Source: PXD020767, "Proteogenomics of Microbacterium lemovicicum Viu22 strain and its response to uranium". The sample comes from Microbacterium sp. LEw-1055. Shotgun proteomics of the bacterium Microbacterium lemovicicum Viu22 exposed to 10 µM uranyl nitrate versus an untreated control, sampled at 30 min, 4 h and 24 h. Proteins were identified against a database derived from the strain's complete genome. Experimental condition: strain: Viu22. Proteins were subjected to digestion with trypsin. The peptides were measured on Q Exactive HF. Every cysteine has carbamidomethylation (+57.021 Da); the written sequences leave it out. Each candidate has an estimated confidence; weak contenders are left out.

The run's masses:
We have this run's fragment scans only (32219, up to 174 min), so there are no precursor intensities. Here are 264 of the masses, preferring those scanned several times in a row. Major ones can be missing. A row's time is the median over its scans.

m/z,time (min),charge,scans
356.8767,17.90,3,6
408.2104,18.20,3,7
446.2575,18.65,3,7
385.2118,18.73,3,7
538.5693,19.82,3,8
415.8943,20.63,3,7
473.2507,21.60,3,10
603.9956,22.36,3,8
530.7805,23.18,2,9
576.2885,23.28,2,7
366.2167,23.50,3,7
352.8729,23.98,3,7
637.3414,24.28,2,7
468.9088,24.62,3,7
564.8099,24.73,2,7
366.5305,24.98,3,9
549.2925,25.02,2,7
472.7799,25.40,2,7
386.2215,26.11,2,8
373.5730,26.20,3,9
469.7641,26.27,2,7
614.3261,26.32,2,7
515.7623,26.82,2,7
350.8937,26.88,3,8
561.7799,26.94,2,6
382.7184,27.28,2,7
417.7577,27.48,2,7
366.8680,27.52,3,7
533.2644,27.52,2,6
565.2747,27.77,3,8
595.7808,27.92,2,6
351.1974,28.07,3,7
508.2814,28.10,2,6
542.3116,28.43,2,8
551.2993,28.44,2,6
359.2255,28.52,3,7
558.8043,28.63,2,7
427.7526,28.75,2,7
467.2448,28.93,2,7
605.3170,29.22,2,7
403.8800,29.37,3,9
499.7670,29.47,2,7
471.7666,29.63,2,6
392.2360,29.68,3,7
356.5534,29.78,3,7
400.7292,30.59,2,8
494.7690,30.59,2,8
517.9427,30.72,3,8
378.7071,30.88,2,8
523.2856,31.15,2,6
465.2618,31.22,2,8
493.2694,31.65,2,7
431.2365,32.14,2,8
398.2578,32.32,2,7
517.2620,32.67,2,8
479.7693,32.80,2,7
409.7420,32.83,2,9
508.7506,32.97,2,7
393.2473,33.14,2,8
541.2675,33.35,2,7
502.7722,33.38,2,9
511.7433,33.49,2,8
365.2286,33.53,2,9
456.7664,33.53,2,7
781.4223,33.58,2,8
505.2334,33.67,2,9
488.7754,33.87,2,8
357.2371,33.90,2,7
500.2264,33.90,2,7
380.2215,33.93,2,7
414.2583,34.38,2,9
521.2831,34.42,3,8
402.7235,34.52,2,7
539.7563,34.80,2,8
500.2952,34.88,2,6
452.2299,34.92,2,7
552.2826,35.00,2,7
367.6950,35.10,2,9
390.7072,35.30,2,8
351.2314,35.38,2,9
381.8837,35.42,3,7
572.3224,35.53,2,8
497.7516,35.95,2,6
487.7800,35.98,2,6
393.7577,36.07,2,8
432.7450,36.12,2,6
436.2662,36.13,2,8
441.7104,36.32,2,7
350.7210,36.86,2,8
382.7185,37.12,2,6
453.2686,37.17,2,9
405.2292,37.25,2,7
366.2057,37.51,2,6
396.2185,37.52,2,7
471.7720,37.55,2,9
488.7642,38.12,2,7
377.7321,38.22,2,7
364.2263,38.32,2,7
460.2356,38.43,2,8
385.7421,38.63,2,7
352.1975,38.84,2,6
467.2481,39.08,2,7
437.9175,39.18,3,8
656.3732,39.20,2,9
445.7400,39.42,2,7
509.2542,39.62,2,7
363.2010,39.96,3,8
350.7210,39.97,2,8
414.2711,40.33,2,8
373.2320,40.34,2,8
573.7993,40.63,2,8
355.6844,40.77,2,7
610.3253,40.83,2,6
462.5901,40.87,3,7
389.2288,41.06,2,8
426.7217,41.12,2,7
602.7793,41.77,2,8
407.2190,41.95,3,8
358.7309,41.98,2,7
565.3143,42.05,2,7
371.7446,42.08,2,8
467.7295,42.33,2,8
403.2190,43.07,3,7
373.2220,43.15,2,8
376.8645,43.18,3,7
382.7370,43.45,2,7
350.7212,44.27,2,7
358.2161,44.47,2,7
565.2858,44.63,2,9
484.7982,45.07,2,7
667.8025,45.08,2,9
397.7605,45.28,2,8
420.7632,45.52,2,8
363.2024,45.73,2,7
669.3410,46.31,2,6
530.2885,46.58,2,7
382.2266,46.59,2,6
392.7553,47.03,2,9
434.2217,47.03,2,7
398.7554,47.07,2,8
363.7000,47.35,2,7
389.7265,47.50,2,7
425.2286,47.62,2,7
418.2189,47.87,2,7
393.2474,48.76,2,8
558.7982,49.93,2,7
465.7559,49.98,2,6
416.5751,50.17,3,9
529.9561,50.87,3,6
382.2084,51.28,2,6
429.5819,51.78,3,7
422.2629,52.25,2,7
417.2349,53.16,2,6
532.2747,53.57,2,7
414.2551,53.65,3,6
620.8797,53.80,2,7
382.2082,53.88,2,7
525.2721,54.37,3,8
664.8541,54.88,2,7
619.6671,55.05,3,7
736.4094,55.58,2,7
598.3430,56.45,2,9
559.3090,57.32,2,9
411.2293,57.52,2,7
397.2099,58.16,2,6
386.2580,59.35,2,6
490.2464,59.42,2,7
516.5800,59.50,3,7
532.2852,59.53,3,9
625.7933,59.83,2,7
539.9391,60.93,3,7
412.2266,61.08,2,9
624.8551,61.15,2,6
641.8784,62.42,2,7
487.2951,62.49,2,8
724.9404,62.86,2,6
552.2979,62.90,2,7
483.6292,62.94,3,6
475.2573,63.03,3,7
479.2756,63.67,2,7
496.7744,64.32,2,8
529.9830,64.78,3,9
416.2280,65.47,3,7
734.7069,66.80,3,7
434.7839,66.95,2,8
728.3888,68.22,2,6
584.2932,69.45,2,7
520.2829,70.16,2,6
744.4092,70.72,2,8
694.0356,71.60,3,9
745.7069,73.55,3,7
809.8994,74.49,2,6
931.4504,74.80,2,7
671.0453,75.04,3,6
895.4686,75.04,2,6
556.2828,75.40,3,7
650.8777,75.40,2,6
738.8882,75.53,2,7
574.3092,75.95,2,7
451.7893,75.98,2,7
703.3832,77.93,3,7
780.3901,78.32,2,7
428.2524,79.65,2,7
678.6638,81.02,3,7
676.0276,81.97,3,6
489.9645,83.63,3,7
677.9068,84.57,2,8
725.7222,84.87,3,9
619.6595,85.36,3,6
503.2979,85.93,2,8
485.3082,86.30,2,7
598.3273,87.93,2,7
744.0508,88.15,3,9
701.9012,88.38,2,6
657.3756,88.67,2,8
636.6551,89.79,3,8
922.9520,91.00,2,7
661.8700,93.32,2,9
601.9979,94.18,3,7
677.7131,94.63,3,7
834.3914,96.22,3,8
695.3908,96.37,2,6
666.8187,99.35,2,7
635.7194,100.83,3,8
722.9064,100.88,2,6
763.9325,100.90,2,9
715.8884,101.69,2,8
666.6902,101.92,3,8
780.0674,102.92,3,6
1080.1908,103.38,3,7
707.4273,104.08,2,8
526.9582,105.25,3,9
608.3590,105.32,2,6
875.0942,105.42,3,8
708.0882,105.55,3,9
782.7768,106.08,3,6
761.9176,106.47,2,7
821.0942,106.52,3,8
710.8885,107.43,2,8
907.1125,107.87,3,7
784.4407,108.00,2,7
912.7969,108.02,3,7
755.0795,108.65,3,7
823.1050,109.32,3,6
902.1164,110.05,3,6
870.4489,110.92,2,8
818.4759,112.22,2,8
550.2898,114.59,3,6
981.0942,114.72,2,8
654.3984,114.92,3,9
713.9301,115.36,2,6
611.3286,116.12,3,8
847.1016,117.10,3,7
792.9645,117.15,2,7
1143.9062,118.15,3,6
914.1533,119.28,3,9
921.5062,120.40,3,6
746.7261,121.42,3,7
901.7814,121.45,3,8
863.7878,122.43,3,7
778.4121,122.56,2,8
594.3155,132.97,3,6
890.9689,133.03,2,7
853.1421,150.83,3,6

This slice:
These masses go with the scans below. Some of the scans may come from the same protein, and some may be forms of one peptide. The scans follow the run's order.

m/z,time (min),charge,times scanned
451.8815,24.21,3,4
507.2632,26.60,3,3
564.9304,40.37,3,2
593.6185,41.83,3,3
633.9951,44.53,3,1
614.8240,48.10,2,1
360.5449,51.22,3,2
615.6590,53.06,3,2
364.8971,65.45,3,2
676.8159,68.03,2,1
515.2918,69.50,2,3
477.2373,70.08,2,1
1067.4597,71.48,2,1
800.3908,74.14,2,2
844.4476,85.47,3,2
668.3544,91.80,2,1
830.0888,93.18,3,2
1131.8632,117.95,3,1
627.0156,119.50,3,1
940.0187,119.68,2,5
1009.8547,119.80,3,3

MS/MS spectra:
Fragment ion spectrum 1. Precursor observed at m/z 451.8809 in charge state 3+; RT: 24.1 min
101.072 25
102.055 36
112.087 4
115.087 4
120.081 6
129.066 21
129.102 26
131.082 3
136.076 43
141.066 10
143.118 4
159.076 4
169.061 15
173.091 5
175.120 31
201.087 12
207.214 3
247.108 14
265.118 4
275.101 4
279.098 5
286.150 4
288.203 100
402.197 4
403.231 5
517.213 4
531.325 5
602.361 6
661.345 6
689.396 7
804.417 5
Peptide call: EGAEYDSAKDIR 0.99
Protein: Xylose isomerase (xylA, A0A147F4J9, Microbacterium testaceum)
Matched peaks:
101.072 25 int(GA-CO)
102.055 36 a1
112.087 4 imm(R-NH3)
115.087 4 ?
120.081 6 ?
129.066 21 int(GA)
129.102 26 ?
131.082 3 ?
136.076 43 imm(Y)
141.066 10 ?
143.118 4 ?
159.076 4 a2
169.061 15 b2-H2O
173.091 5 int(AE-CO)
175.120 31 y1
201.087 12 int(AE)
207.214 3 ?
247.108 14 ?
265.118 4 ?
275.101 4 ?
279.098 5 int(YD)
286.150 4 ?
288.203 100 y2
402.197 4 int(DSAK)
403.231 5 y3
517.213 4 ?
531.325 5 y4
602.361 6 y5
661.345 6 ?
689.396 7 y6
804.417 5 y7

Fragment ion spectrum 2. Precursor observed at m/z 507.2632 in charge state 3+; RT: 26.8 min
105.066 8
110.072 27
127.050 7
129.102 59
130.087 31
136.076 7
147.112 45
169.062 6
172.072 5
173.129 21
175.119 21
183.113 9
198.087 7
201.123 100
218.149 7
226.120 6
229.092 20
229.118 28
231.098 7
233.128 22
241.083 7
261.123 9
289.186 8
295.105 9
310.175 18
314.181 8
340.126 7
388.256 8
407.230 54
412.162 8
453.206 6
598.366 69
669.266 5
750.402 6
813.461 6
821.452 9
Peptide call: VEEGGNLANKTPYK 0.90
Protein: a variant or close relative of Glutamine synthetase (glnA, A0A2T7W6B0, Microbacterium testaceum)
Matched peaks:
105.066 8 ?
110.072 27 ?
127.050 7 ?
129.102 59 y1-H2O
130.087 31 y1-NH3
136.076 7 imm(Y)
147.112 45 y1
169.062 6 ?
172.072 5 int(GN)
173.129 21 ?
175.119 21 ?
183.113 9 ?
198.087 7 ?
201.123 100 a2
218.149 7 ?
226.120 6 ?
229.092 20 int(GGN)
229.118 28 b2
231.098 7 ?
233.128 22 int(PY-CO)
241.083 7 ?
261.123 9 int(PY)
289.186 8 ?
295.105 9 ?
310.175 18 y2
314.181 8 int(ANK)
340.126 7 ?
388.256 8 ?
407.230 54 y3
412.162 8 ?
453.206 6 ?
598.366 69 ?
669.266 5 ?
750.402 6 ?
813.461 6 ?
821.452 9 y7

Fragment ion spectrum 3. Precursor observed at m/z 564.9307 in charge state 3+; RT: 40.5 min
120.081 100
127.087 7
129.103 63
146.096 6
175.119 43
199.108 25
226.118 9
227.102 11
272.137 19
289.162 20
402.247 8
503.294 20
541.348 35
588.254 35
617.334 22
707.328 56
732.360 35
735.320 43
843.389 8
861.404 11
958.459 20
Peptide call: AMRDNFPEDNTINR 0.99
Matched peaks:
120.081 100 imm(F)
127.087 7 ?
129.103 63 ?
146.096 6 ?
175.119 43 y1
199.108 25 int(PE-CO)
226.118 9 ?
227.102 11 int(PE)
272.137 19 y2-NH3
289.162 20 y2
402.247 8 y3
503.294 20 y4
541.348 35 ?
588.254 35 b5
617.334 22 y5
707.328 56 a6
732.360 35 y6
735.320 43 b6
843.389 8 y7-H2O
861.404 11 y7
958.459 20 y8

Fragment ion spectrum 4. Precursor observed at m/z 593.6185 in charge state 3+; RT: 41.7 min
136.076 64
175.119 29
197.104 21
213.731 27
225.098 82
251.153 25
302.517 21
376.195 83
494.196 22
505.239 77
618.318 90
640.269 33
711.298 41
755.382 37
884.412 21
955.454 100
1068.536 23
Peptide call: HSESAQAIAEHLEGSGR 0.99
Matched peaks:
136.076 64 ?
175.119 29 y1
197.104 21 a2
213.731 27 ?
225.098 82 b2
251.153 25 ?
302.517 21 ?
376.195 83 y4
494.196 22 b5-H2O
505.239 77 y5
618.318 90 y6
640.269 33 b6
711.298 41 b7
755.382 37 y7
884.412 21 y8
955.454 100 y9
1068.536 23 y10

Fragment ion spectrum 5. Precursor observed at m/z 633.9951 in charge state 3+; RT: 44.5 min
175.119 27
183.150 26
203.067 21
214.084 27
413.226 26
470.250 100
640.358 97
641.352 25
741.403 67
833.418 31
Peptide call: DDLAAHPLPAGTTGIGHTR 0.90
Matched peaks:
175.119 27 y1
183.150 26 ?
203.067 21 a2
214.084 27 ?
413.226 26 y3
470.250 100 y4
640.358 97 y6
641.352 25 ?
741.403 67 y7
833.418 31 b8

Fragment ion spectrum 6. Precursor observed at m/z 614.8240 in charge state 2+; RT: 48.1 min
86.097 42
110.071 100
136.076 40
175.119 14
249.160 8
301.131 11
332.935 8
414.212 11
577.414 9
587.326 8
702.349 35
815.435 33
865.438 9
Peptide call: LYHLDLNGQR 0.80 or LYHIDLNGQR 0.10
Protein: Xylose isomerase (xylA, A0A147F4J9, Microbacterium testaceum)
Matched peaks (best match):
86.097 42 imm(L/I)
110.071 100 imm(H)
136.076 40 imm(Y)
175.119 14 y1
249.160 8 a2
301.131 11 int(YH)
332.935 8 ?
414.212 11 b3
577.414 9 ?
587.326 8 y5
702.349 35 y6
815.435 33 y7
865.438 9 ?

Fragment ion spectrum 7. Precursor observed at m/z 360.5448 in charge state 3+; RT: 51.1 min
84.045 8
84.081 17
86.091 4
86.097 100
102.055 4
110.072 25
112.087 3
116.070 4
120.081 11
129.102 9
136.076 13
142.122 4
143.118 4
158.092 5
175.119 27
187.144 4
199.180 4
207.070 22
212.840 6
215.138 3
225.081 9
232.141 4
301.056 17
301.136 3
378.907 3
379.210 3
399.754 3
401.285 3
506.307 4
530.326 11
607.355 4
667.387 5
Peptide call: LEGIHELIR 0.95
Matched peaks:
84.045 8 imm(E-H2O)
84.081 17 ?
86.091 4 ?
86.097 100 imm(L/I)
102.055 4 imm(E)
110.072 25 imm(H)
112.087 3 imm(R-NH3)
116.070 4 ?
120.081 11 ?
129.102 9 ?
136.076 13 ?
142.122 4 ?
143.118 4 ?
158.092 5 y1-NH3
175.119 27 y1
187.144 4 ?
199.180 4 ?
207.070 22 ?
212.840 6 ?
215.138 3 a2
225.081 9 ?
232.141 4 ?
301.056 17 ?
301.136 3 ?
378.907 3 ?
379.210 3 ?
399.754 3 ?
401.285 3 y3
506.307 4 ?
530.326 11 y4
607.355 4 ?
667.387 5 y5

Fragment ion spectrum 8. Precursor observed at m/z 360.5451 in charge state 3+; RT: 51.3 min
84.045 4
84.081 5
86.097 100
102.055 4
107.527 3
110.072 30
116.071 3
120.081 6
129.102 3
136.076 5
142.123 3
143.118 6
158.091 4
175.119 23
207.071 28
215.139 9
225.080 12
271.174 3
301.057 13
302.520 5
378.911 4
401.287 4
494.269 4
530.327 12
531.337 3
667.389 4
Same precursor as scan 7 and at about the same time. Recurring here: scan 7's y1, y3, y4 and y5.
Peptide call: LEGIHELIR 0.99
Matched peaks:
84.045 4 imm(E-H2O)
84.081 5 ?
86.097 100 imm(L/I)
102.055 4 imm(E)
107.527 3 ?
110.072 30 imm(H)
116.071 3 ?
120.081 6 ?
129.102 3 ?
136.076 5 ?
142.123 3 ?
143.118 6 ?
158.091 4 y1-NH3
175.119 23 y1
207.071 28 ?
215.139 9 a2
225.080 12 ?
271.174 3 y2-NH3
301.057 13 ?
302.520 5 ?
378.911 4 ?
401.287 4 y3
494.269 4 ?
530.327 12 y4
531.337 3 ?
667.389 4 y5

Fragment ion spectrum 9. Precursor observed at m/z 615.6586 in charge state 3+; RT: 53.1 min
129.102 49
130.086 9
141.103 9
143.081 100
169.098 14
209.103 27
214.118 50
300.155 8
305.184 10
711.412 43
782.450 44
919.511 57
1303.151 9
Peptide call: AAAAENADLVHAPATLGPR 0.90
Matched peaks:
129.102 49 ?
130.086 9 ?
141.103 9 int(AP-CO)
143.081 100 b2
169.098 14 int(AP)
209.103 27 int(HA)
214.118 50 b3
300.155 8 int(ADL)
305.184 10 ?
711.412 43 y7
782.450 44 y8
919.511 57 y9
1303.151 9 ?

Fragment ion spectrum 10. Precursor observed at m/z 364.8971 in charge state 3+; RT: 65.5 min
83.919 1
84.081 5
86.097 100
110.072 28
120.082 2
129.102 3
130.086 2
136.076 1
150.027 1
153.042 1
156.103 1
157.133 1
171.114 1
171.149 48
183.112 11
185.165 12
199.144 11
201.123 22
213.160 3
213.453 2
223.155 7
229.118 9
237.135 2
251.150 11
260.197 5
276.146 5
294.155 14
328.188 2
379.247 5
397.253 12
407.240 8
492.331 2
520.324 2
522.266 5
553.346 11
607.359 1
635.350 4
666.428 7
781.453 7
Peptide call: VVLDIGVHLK 0.99
Matched peaks:
83.919 1 ?
84.081 5 imm(K-NH3)
86.097 100 imm(L/I)
110.072 28 imm(H)
120.082 2 ?
129.102 3 y1-H2O
130.086 2 y1-NH3
136.076 1 ?
150.027 1 ?
153.042 1 ?
156.103 1 ?
157.133 1 ?
171.114 1 int(IG)
171.149 48 a2
183.112 11 ?
185.165 12 int(VL-CO)
199.144 11 b2
201.123 22 int(LD-CO)
213.160 3 int(VL)
213.453 2 ?
223.155 7 int(HL-CO)
229.118 9 int(LD)
237.135 2 int(VH)
251.150 11 int(HL)
260.197 5 y2
276.146 5 ?
294.155 14 int(GVH)
328.188 2 int(VLD)
379.247 5 y3-H2O
397.253 12 y3
407.240 8 int(IGVH)
492.331 2 ?
520.324 2 ?
522.266 5 ?
553.346 11 y5
607.359 1 ?
635.350 4 ?
666.428 7 y6
781.453 7 y7

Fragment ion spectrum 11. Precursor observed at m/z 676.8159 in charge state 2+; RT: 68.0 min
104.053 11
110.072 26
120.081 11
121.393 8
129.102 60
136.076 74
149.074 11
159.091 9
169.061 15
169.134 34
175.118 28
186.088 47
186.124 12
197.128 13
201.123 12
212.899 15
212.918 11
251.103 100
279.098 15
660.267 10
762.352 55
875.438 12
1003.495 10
Peptide call: DYAGALGQESWR 0.90
Matched peaks:
104.053 11 ?
110.072 26 ?
120.081 11 ?
121.393 8 ?
129.102 60 ?
136.076 74 imm(Y)
149.074 11 ?
159.091 9 imm(W)
169.061 15 ?
169.134 34 ?
175.118 28 y1
186.088 47 int(GQ)
186.124 12 ?
197.128 13 ?
201.123 12 ?
212.899 15 ?
212.918 11 ?
251.103 100 a2
279.098 15 b2
660.267 10 ?
762.352 55 y6
875.438 12 y7
1003.495 10 y9

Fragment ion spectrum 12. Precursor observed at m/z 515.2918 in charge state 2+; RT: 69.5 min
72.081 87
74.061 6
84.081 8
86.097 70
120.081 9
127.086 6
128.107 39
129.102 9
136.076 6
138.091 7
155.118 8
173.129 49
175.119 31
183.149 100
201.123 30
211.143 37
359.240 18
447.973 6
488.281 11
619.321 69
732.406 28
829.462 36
Peptide call: VTPLMELAR 0.99
Matched peaks:
72.081 87 imm(V)
74.061 6 imm(T)
84.081 8 ?
86.097 70 imm(L/I)
120.081 9 ?
127.086 6 ?
128.107 39 ?
129.102 9 ?
136.076 6 ?
138.091 7 ?
155.118 8 ?
173.129 49 a2
175.119 31 y1
183.149 100 int(PL-CO)
201.123 30 b2
211.143 37 int(PL)
359.240 18 y3
447.973 6 ?
488.281 11 y4
619.321 69 y5
732.406 28 y6
829.462 36 y7

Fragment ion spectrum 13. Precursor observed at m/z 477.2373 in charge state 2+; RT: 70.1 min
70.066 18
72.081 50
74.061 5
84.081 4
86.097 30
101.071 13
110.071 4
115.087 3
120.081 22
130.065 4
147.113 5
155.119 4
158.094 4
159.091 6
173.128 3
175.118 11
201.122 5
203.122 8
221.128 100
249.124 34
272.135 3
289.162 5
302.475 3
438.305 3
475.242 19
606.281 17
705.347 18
Peptide call: TFVMWGGR 0.99
Protein: Xylose isomerase (xylA, A0A147F4J9, Microbacterium testaceum)
Matched peaks:
70.066 18 ?
72.081 50 imm(V)
74.061 5 a1
84.081 4 ?
86.097 30 ?
101.071 13 ?
110.071 4 ?
115.087 3 ?
120.081 22 imm(F)
130.065 4 ?
147.113 5 ?
155.119 4 ?
158.094 4 y1-NH3
159.091 6 imm(W)
173.128 3 ?
175.118 11 y1
201.122 5 ?
203.122 8 ?
221.128 100 a2
249.124 34 b2
272.135 3 y3-NH3
289.162 5 y3
302.475 3 ?
438.305 3 ?
475.242 19 y4
606.281 17 y5
705.347 18 y6

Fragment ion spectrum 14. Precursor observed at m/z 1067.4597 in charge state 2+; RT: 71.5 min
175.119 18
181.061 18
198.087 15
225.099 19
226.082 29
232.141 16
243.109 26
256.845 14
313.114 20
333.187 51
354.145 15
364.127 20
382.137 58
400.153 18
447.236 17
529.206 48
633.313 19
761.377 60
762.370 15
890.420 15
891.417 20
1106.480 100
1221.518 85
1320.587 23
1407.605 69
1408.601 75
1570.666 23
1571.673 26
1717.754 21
Peptide call: QNSSFYSVDSEEGAWNTGR 0.99
Protein: Glutamine synthetase (glnA, A0A2T7W6B0, Microbacterium testaceum)
Matched peaks:
175.119 18 y1
181.061 18 ?
198.087 15 ?
225.099 19 b2-H2O
226.082 29 b2-NH3
232.141 16 y2
243.109 26 b2
256.845 14 ?
313.114 20 b3-NH3
333.187 51 y3
354.145 15 ?
364.127 20 ?
382.137 58 ?
400.153 18 b4-NH3
447.236 17 y4
529.206 48 ?
633.313 19 y5
761.377 60 y7
762.370 15 ?
890.420 15 y8
891.417 20 ?
1106.480 100 y10
1221.518 85 y11
1320.587 23 y12
1407.605 69 y13
1408.601 75 y13 isotope
1570.666 23 y14
1571.673 26 y14 isotope
1717.754 21 y15

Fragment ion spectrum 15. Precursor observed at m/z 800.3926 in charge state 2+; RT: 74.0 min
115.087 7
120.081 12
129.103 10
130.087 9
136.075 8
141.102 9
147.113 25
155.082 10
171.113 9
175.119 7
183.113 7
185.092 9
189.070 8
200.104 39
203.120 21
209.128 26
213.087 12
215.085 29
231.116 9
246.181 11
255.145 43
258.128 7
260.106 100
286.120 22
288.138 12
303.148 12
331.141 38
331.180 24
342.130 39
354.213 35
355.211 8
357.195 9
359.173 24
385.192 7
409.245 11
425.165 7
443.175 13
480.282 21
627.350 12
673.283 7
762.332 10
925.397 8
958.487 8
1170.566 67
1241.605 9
Peptide call: AGMVAPDETTFAYVK 0.99
Matched peaks:
115.087 7 ?
120.081 12 imm(F)
129.103 10 y1-H2O
130.087 9 y1-NH3
136.075 8 imm(Y)
141.102 9 ?
147.113 25 y1
155.082 10 ?
171.113 9 ?
175.119 7 ?
183.113 7 ?
185.092 9 ?
189.070 8 ?
200.104 39 ?
203.120 21 ?
209.128 26 ?
213.087 12 ?
215.085 29 ?
231.116 9 ?
246.181 11 y2
255.145 43 ?
258.128 7 ?
260.106 100 b3
286.120 22 ?
288.138 12 int(GMV)
303.148 12 ?
331.141 38 ?
331.180 24 a4
342.130 39 int(PDE)
354.213 35 ?
355.211 8 ?
357.195 9 ?
359.173 24 b4
385.192 7 ?
409.245 11 y3
425.165 7 ?
443.175 13 int(PDET)
480.282 21 y4
627.350 12 y5
673.283 7 ?
762.332 10 ?
925.397 8 ?
958.487 8 y8
1170.566 67 y10
1241.605 9 y11

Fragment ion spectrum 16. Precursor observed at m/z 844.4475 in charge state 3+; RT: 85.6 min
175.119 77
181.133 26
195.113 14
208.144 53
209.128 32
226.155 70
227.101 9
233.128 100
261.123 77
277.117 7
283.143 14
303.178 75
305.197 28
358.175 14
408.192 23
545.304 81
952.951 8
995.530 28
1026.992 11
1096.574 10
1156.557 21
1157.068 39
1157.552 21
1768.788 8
Peptide call: unidentified

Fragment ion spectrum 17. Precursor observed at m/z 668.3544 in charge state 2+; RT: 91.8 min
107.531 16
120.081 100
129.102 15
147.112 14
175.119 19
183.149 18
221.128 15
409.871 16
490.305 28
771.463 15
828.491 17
Peptide call: EETFGPLAPVFK selected as M+1 0.90
Matched peaks:
107.531 16 ?
120.081 100 imm(F)
129.102 15 y1-H2O
147.112 14 y1
175.119 19 ?
183.149 18 ?
221.128 15 ?
409.871 16 ?
490.305 28 y4
771.463 15 y7
828.491 17 y8

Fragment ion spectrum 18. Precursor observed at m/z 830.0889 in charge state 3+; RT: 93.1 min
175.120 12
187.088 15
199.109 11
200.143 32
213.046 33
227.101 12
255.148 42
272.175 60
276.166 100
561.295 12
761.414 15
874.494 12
Peptide call: WLPETAQERM(ox)ENILTVIGDTR 0.90
Matched peaks:
175.120 12 y1
187.088 15 ?
199.109 11 int(PE-CO)
200.143 32 ?
213.046 33 ?
227.101 12 int(PE)
255.148 42 ?
272.175 60 a2
276.166 100 y2
561.295 12 y5
761.414 15 y7
874.494 12 y8

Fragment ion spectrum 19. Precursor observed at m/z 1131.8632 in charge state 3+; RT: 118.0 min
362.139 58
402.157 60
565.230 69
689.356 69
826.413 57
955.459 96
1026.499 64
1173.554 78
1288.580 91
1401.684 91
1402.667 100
Peptide call: YSENAVNTVAANADEAEQLLDFAEHGAAVSER selected as M+2 0.85 or another sequence or form 0.15
Matched peaks:
362.139 58 b3-H2O
402.157 60 ?
565.230 69 b5
689.356 69 y7
826.413 57 y8
955.459 96 y9
1026.499 64 y10
1173.554 78 y11
1288.580 91 y12
1401.684 91 y13
1402.667 100 ?

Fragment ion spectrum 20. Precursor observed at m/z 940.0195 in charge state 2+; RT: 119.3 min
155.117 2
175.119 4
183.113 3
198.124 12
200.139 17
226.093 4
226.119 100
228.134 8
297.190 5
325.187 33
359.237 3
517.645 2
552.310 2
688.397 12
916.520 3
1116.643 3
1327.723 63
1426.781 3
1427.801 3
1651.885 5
Peptide call: NIPQVPNSLLDSLEALR 0.99
Protein: Glutamine synthetase (glnA, A0A2T7W6B0, Microbacterium testaceum)
Matched peaks:
155.117 2 ?
175.119 4 y1
183.113 3 ?
198.124 12 int(PQ-CO)
200.139 17 a2
226.093 4 ?
226.119 100 int(PQ)
228.134 8 b2
297.190 5 a3
325.187 33 b3
359.237 3 y3
517.645 2 ?
552.310 2 b5
688.397 12 y6
916.520 3 y8
1116.643 3 y10
1327.723 63 y12
1426.781 3 y13
1427.801 3 ?
1651.885 5 y15

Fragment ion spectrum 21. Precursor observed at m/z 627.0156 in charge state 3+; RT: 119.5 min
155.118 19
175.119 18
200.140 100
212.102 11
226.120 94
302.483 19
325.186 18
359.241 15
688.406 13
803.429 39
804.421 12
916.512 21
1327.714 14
Same neutral mass as scan 20, at another charge and at about the same time. The peaks in common include that scan's b3, y1, y3, y6, y8 and y12.
Peptide call: NIPQVPNSLLDSLEALR 0.90
Protein: Glutamine synthetase (glnA, A0A2T7W6B0, Microbacterium testaceum)
Matched peaks:
155.118 19 ?
175.119 18 y1
200.140 100 a2
212.102 11 int(PN)
226.120 94 int(PQ)
302.483 19 ?
325.186 18 b3
359.241 15 y3
688.406 13 y6
803.429 39 y7
804.421 12 ?
916.512 21 y8
1327.714 14 y12

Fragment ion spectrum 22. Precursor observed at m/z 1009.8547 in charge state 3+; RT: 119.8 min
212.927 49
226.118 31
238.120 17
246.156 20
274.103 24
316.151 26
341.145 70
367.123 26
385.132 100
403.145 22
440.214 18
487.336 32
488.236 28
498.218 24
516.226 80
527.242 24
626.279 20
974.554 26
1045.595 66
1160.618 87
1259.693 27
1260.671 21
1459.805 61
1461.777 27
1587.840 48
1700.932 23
Peptide call: EASDLVSPQDVADLQSLVDAGTLTDKLAR 0.90
Matched peaks:
212.927 49 ?
226.118 31 int(PQ)
238.120 17 ?
246.156 20 y2
274.103 24 int(ASD)
316.151 26 int(SDL)
341.145 70 int(PQD)
367.123 26 ?
385.132 100 b4-H2O
403.145 22 b4
440.214 18 int(PQDV)
487.336 32 y4
488.236 28 a5
498.218 24 b5-H2O
516.226 80 b5
527.242 24 ?
626.279 20 int(PQDVAD)
974.554 26 y9
1045.595 66 y10
1160.618 87 y11
1259.693 27 y12
1260.671 21 ?
1459.805 61 y14
1461.777 27 ?
1587.840 48 y15
1700.932 23 y16

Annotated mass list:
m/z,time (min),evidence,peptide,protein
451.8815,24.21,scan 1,EGAEYDSAKDIR,xylA
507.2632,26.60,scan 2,VEEGGNLANKTPYK,a variant or close relative of glnA
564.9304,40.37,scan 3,AMRDNFPEDNTINR,-
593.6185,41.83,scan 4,HSESAQAIAEHLEGSGR,-
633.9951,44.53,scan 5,DDLAAHPLPAGTTGIGHTR,-
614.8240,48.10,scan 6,LYHLDLNGQR (I or L uncertain),xylA
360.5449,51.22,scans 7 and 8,LEGIHELIR,-
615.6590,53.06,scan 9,AAAAENADLVHAPATLGPR,-
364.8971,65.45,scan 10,VVLDIGVHLK,-
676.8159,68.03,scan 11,DYAGALGQESWR,-
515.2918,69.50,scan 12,VTPLMELAR,-
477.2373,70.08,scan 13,TFVMWGGR,xylA
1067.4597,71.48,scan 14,QNSSFYSVDSEEGAWNTGR,glnA
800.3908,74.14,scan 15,AGMVAPDETTFAYVK,-
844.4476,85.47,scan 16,unassigned,-
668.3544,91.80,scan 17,EETFGPLAPVFK selected as M+1,-
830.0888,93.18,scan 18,WLPETAQERM(ox)ENILTVIGDTR,-
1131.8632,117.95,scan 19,YSENAVNTVAANADEAEQLLDFAEHGAAVSER selected as M+2,-
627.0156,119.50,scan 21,NIPQVPNSLLDSLEALR,glnA
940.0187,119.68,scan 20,NIPQVPNSLLDSLEALR,glnA
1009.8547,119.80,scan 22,EASDLVSPQDVADLQSLVDAGTLTDKLAR,-

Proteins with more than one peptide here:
- Scans 1, 6 and 13: 3 peptides of Xylose isomerase (xylA, A0A147F4J9, Microbacterium testaceum). These scans cover residues 132-151 and 240-249 of its 395 residues.
- Scans 2, 14, 20 and 21: 3 peptides of Glutamine synthetase (glnA, A0A2T7W6B0, Microbacterium testaceum) or of its close relatives.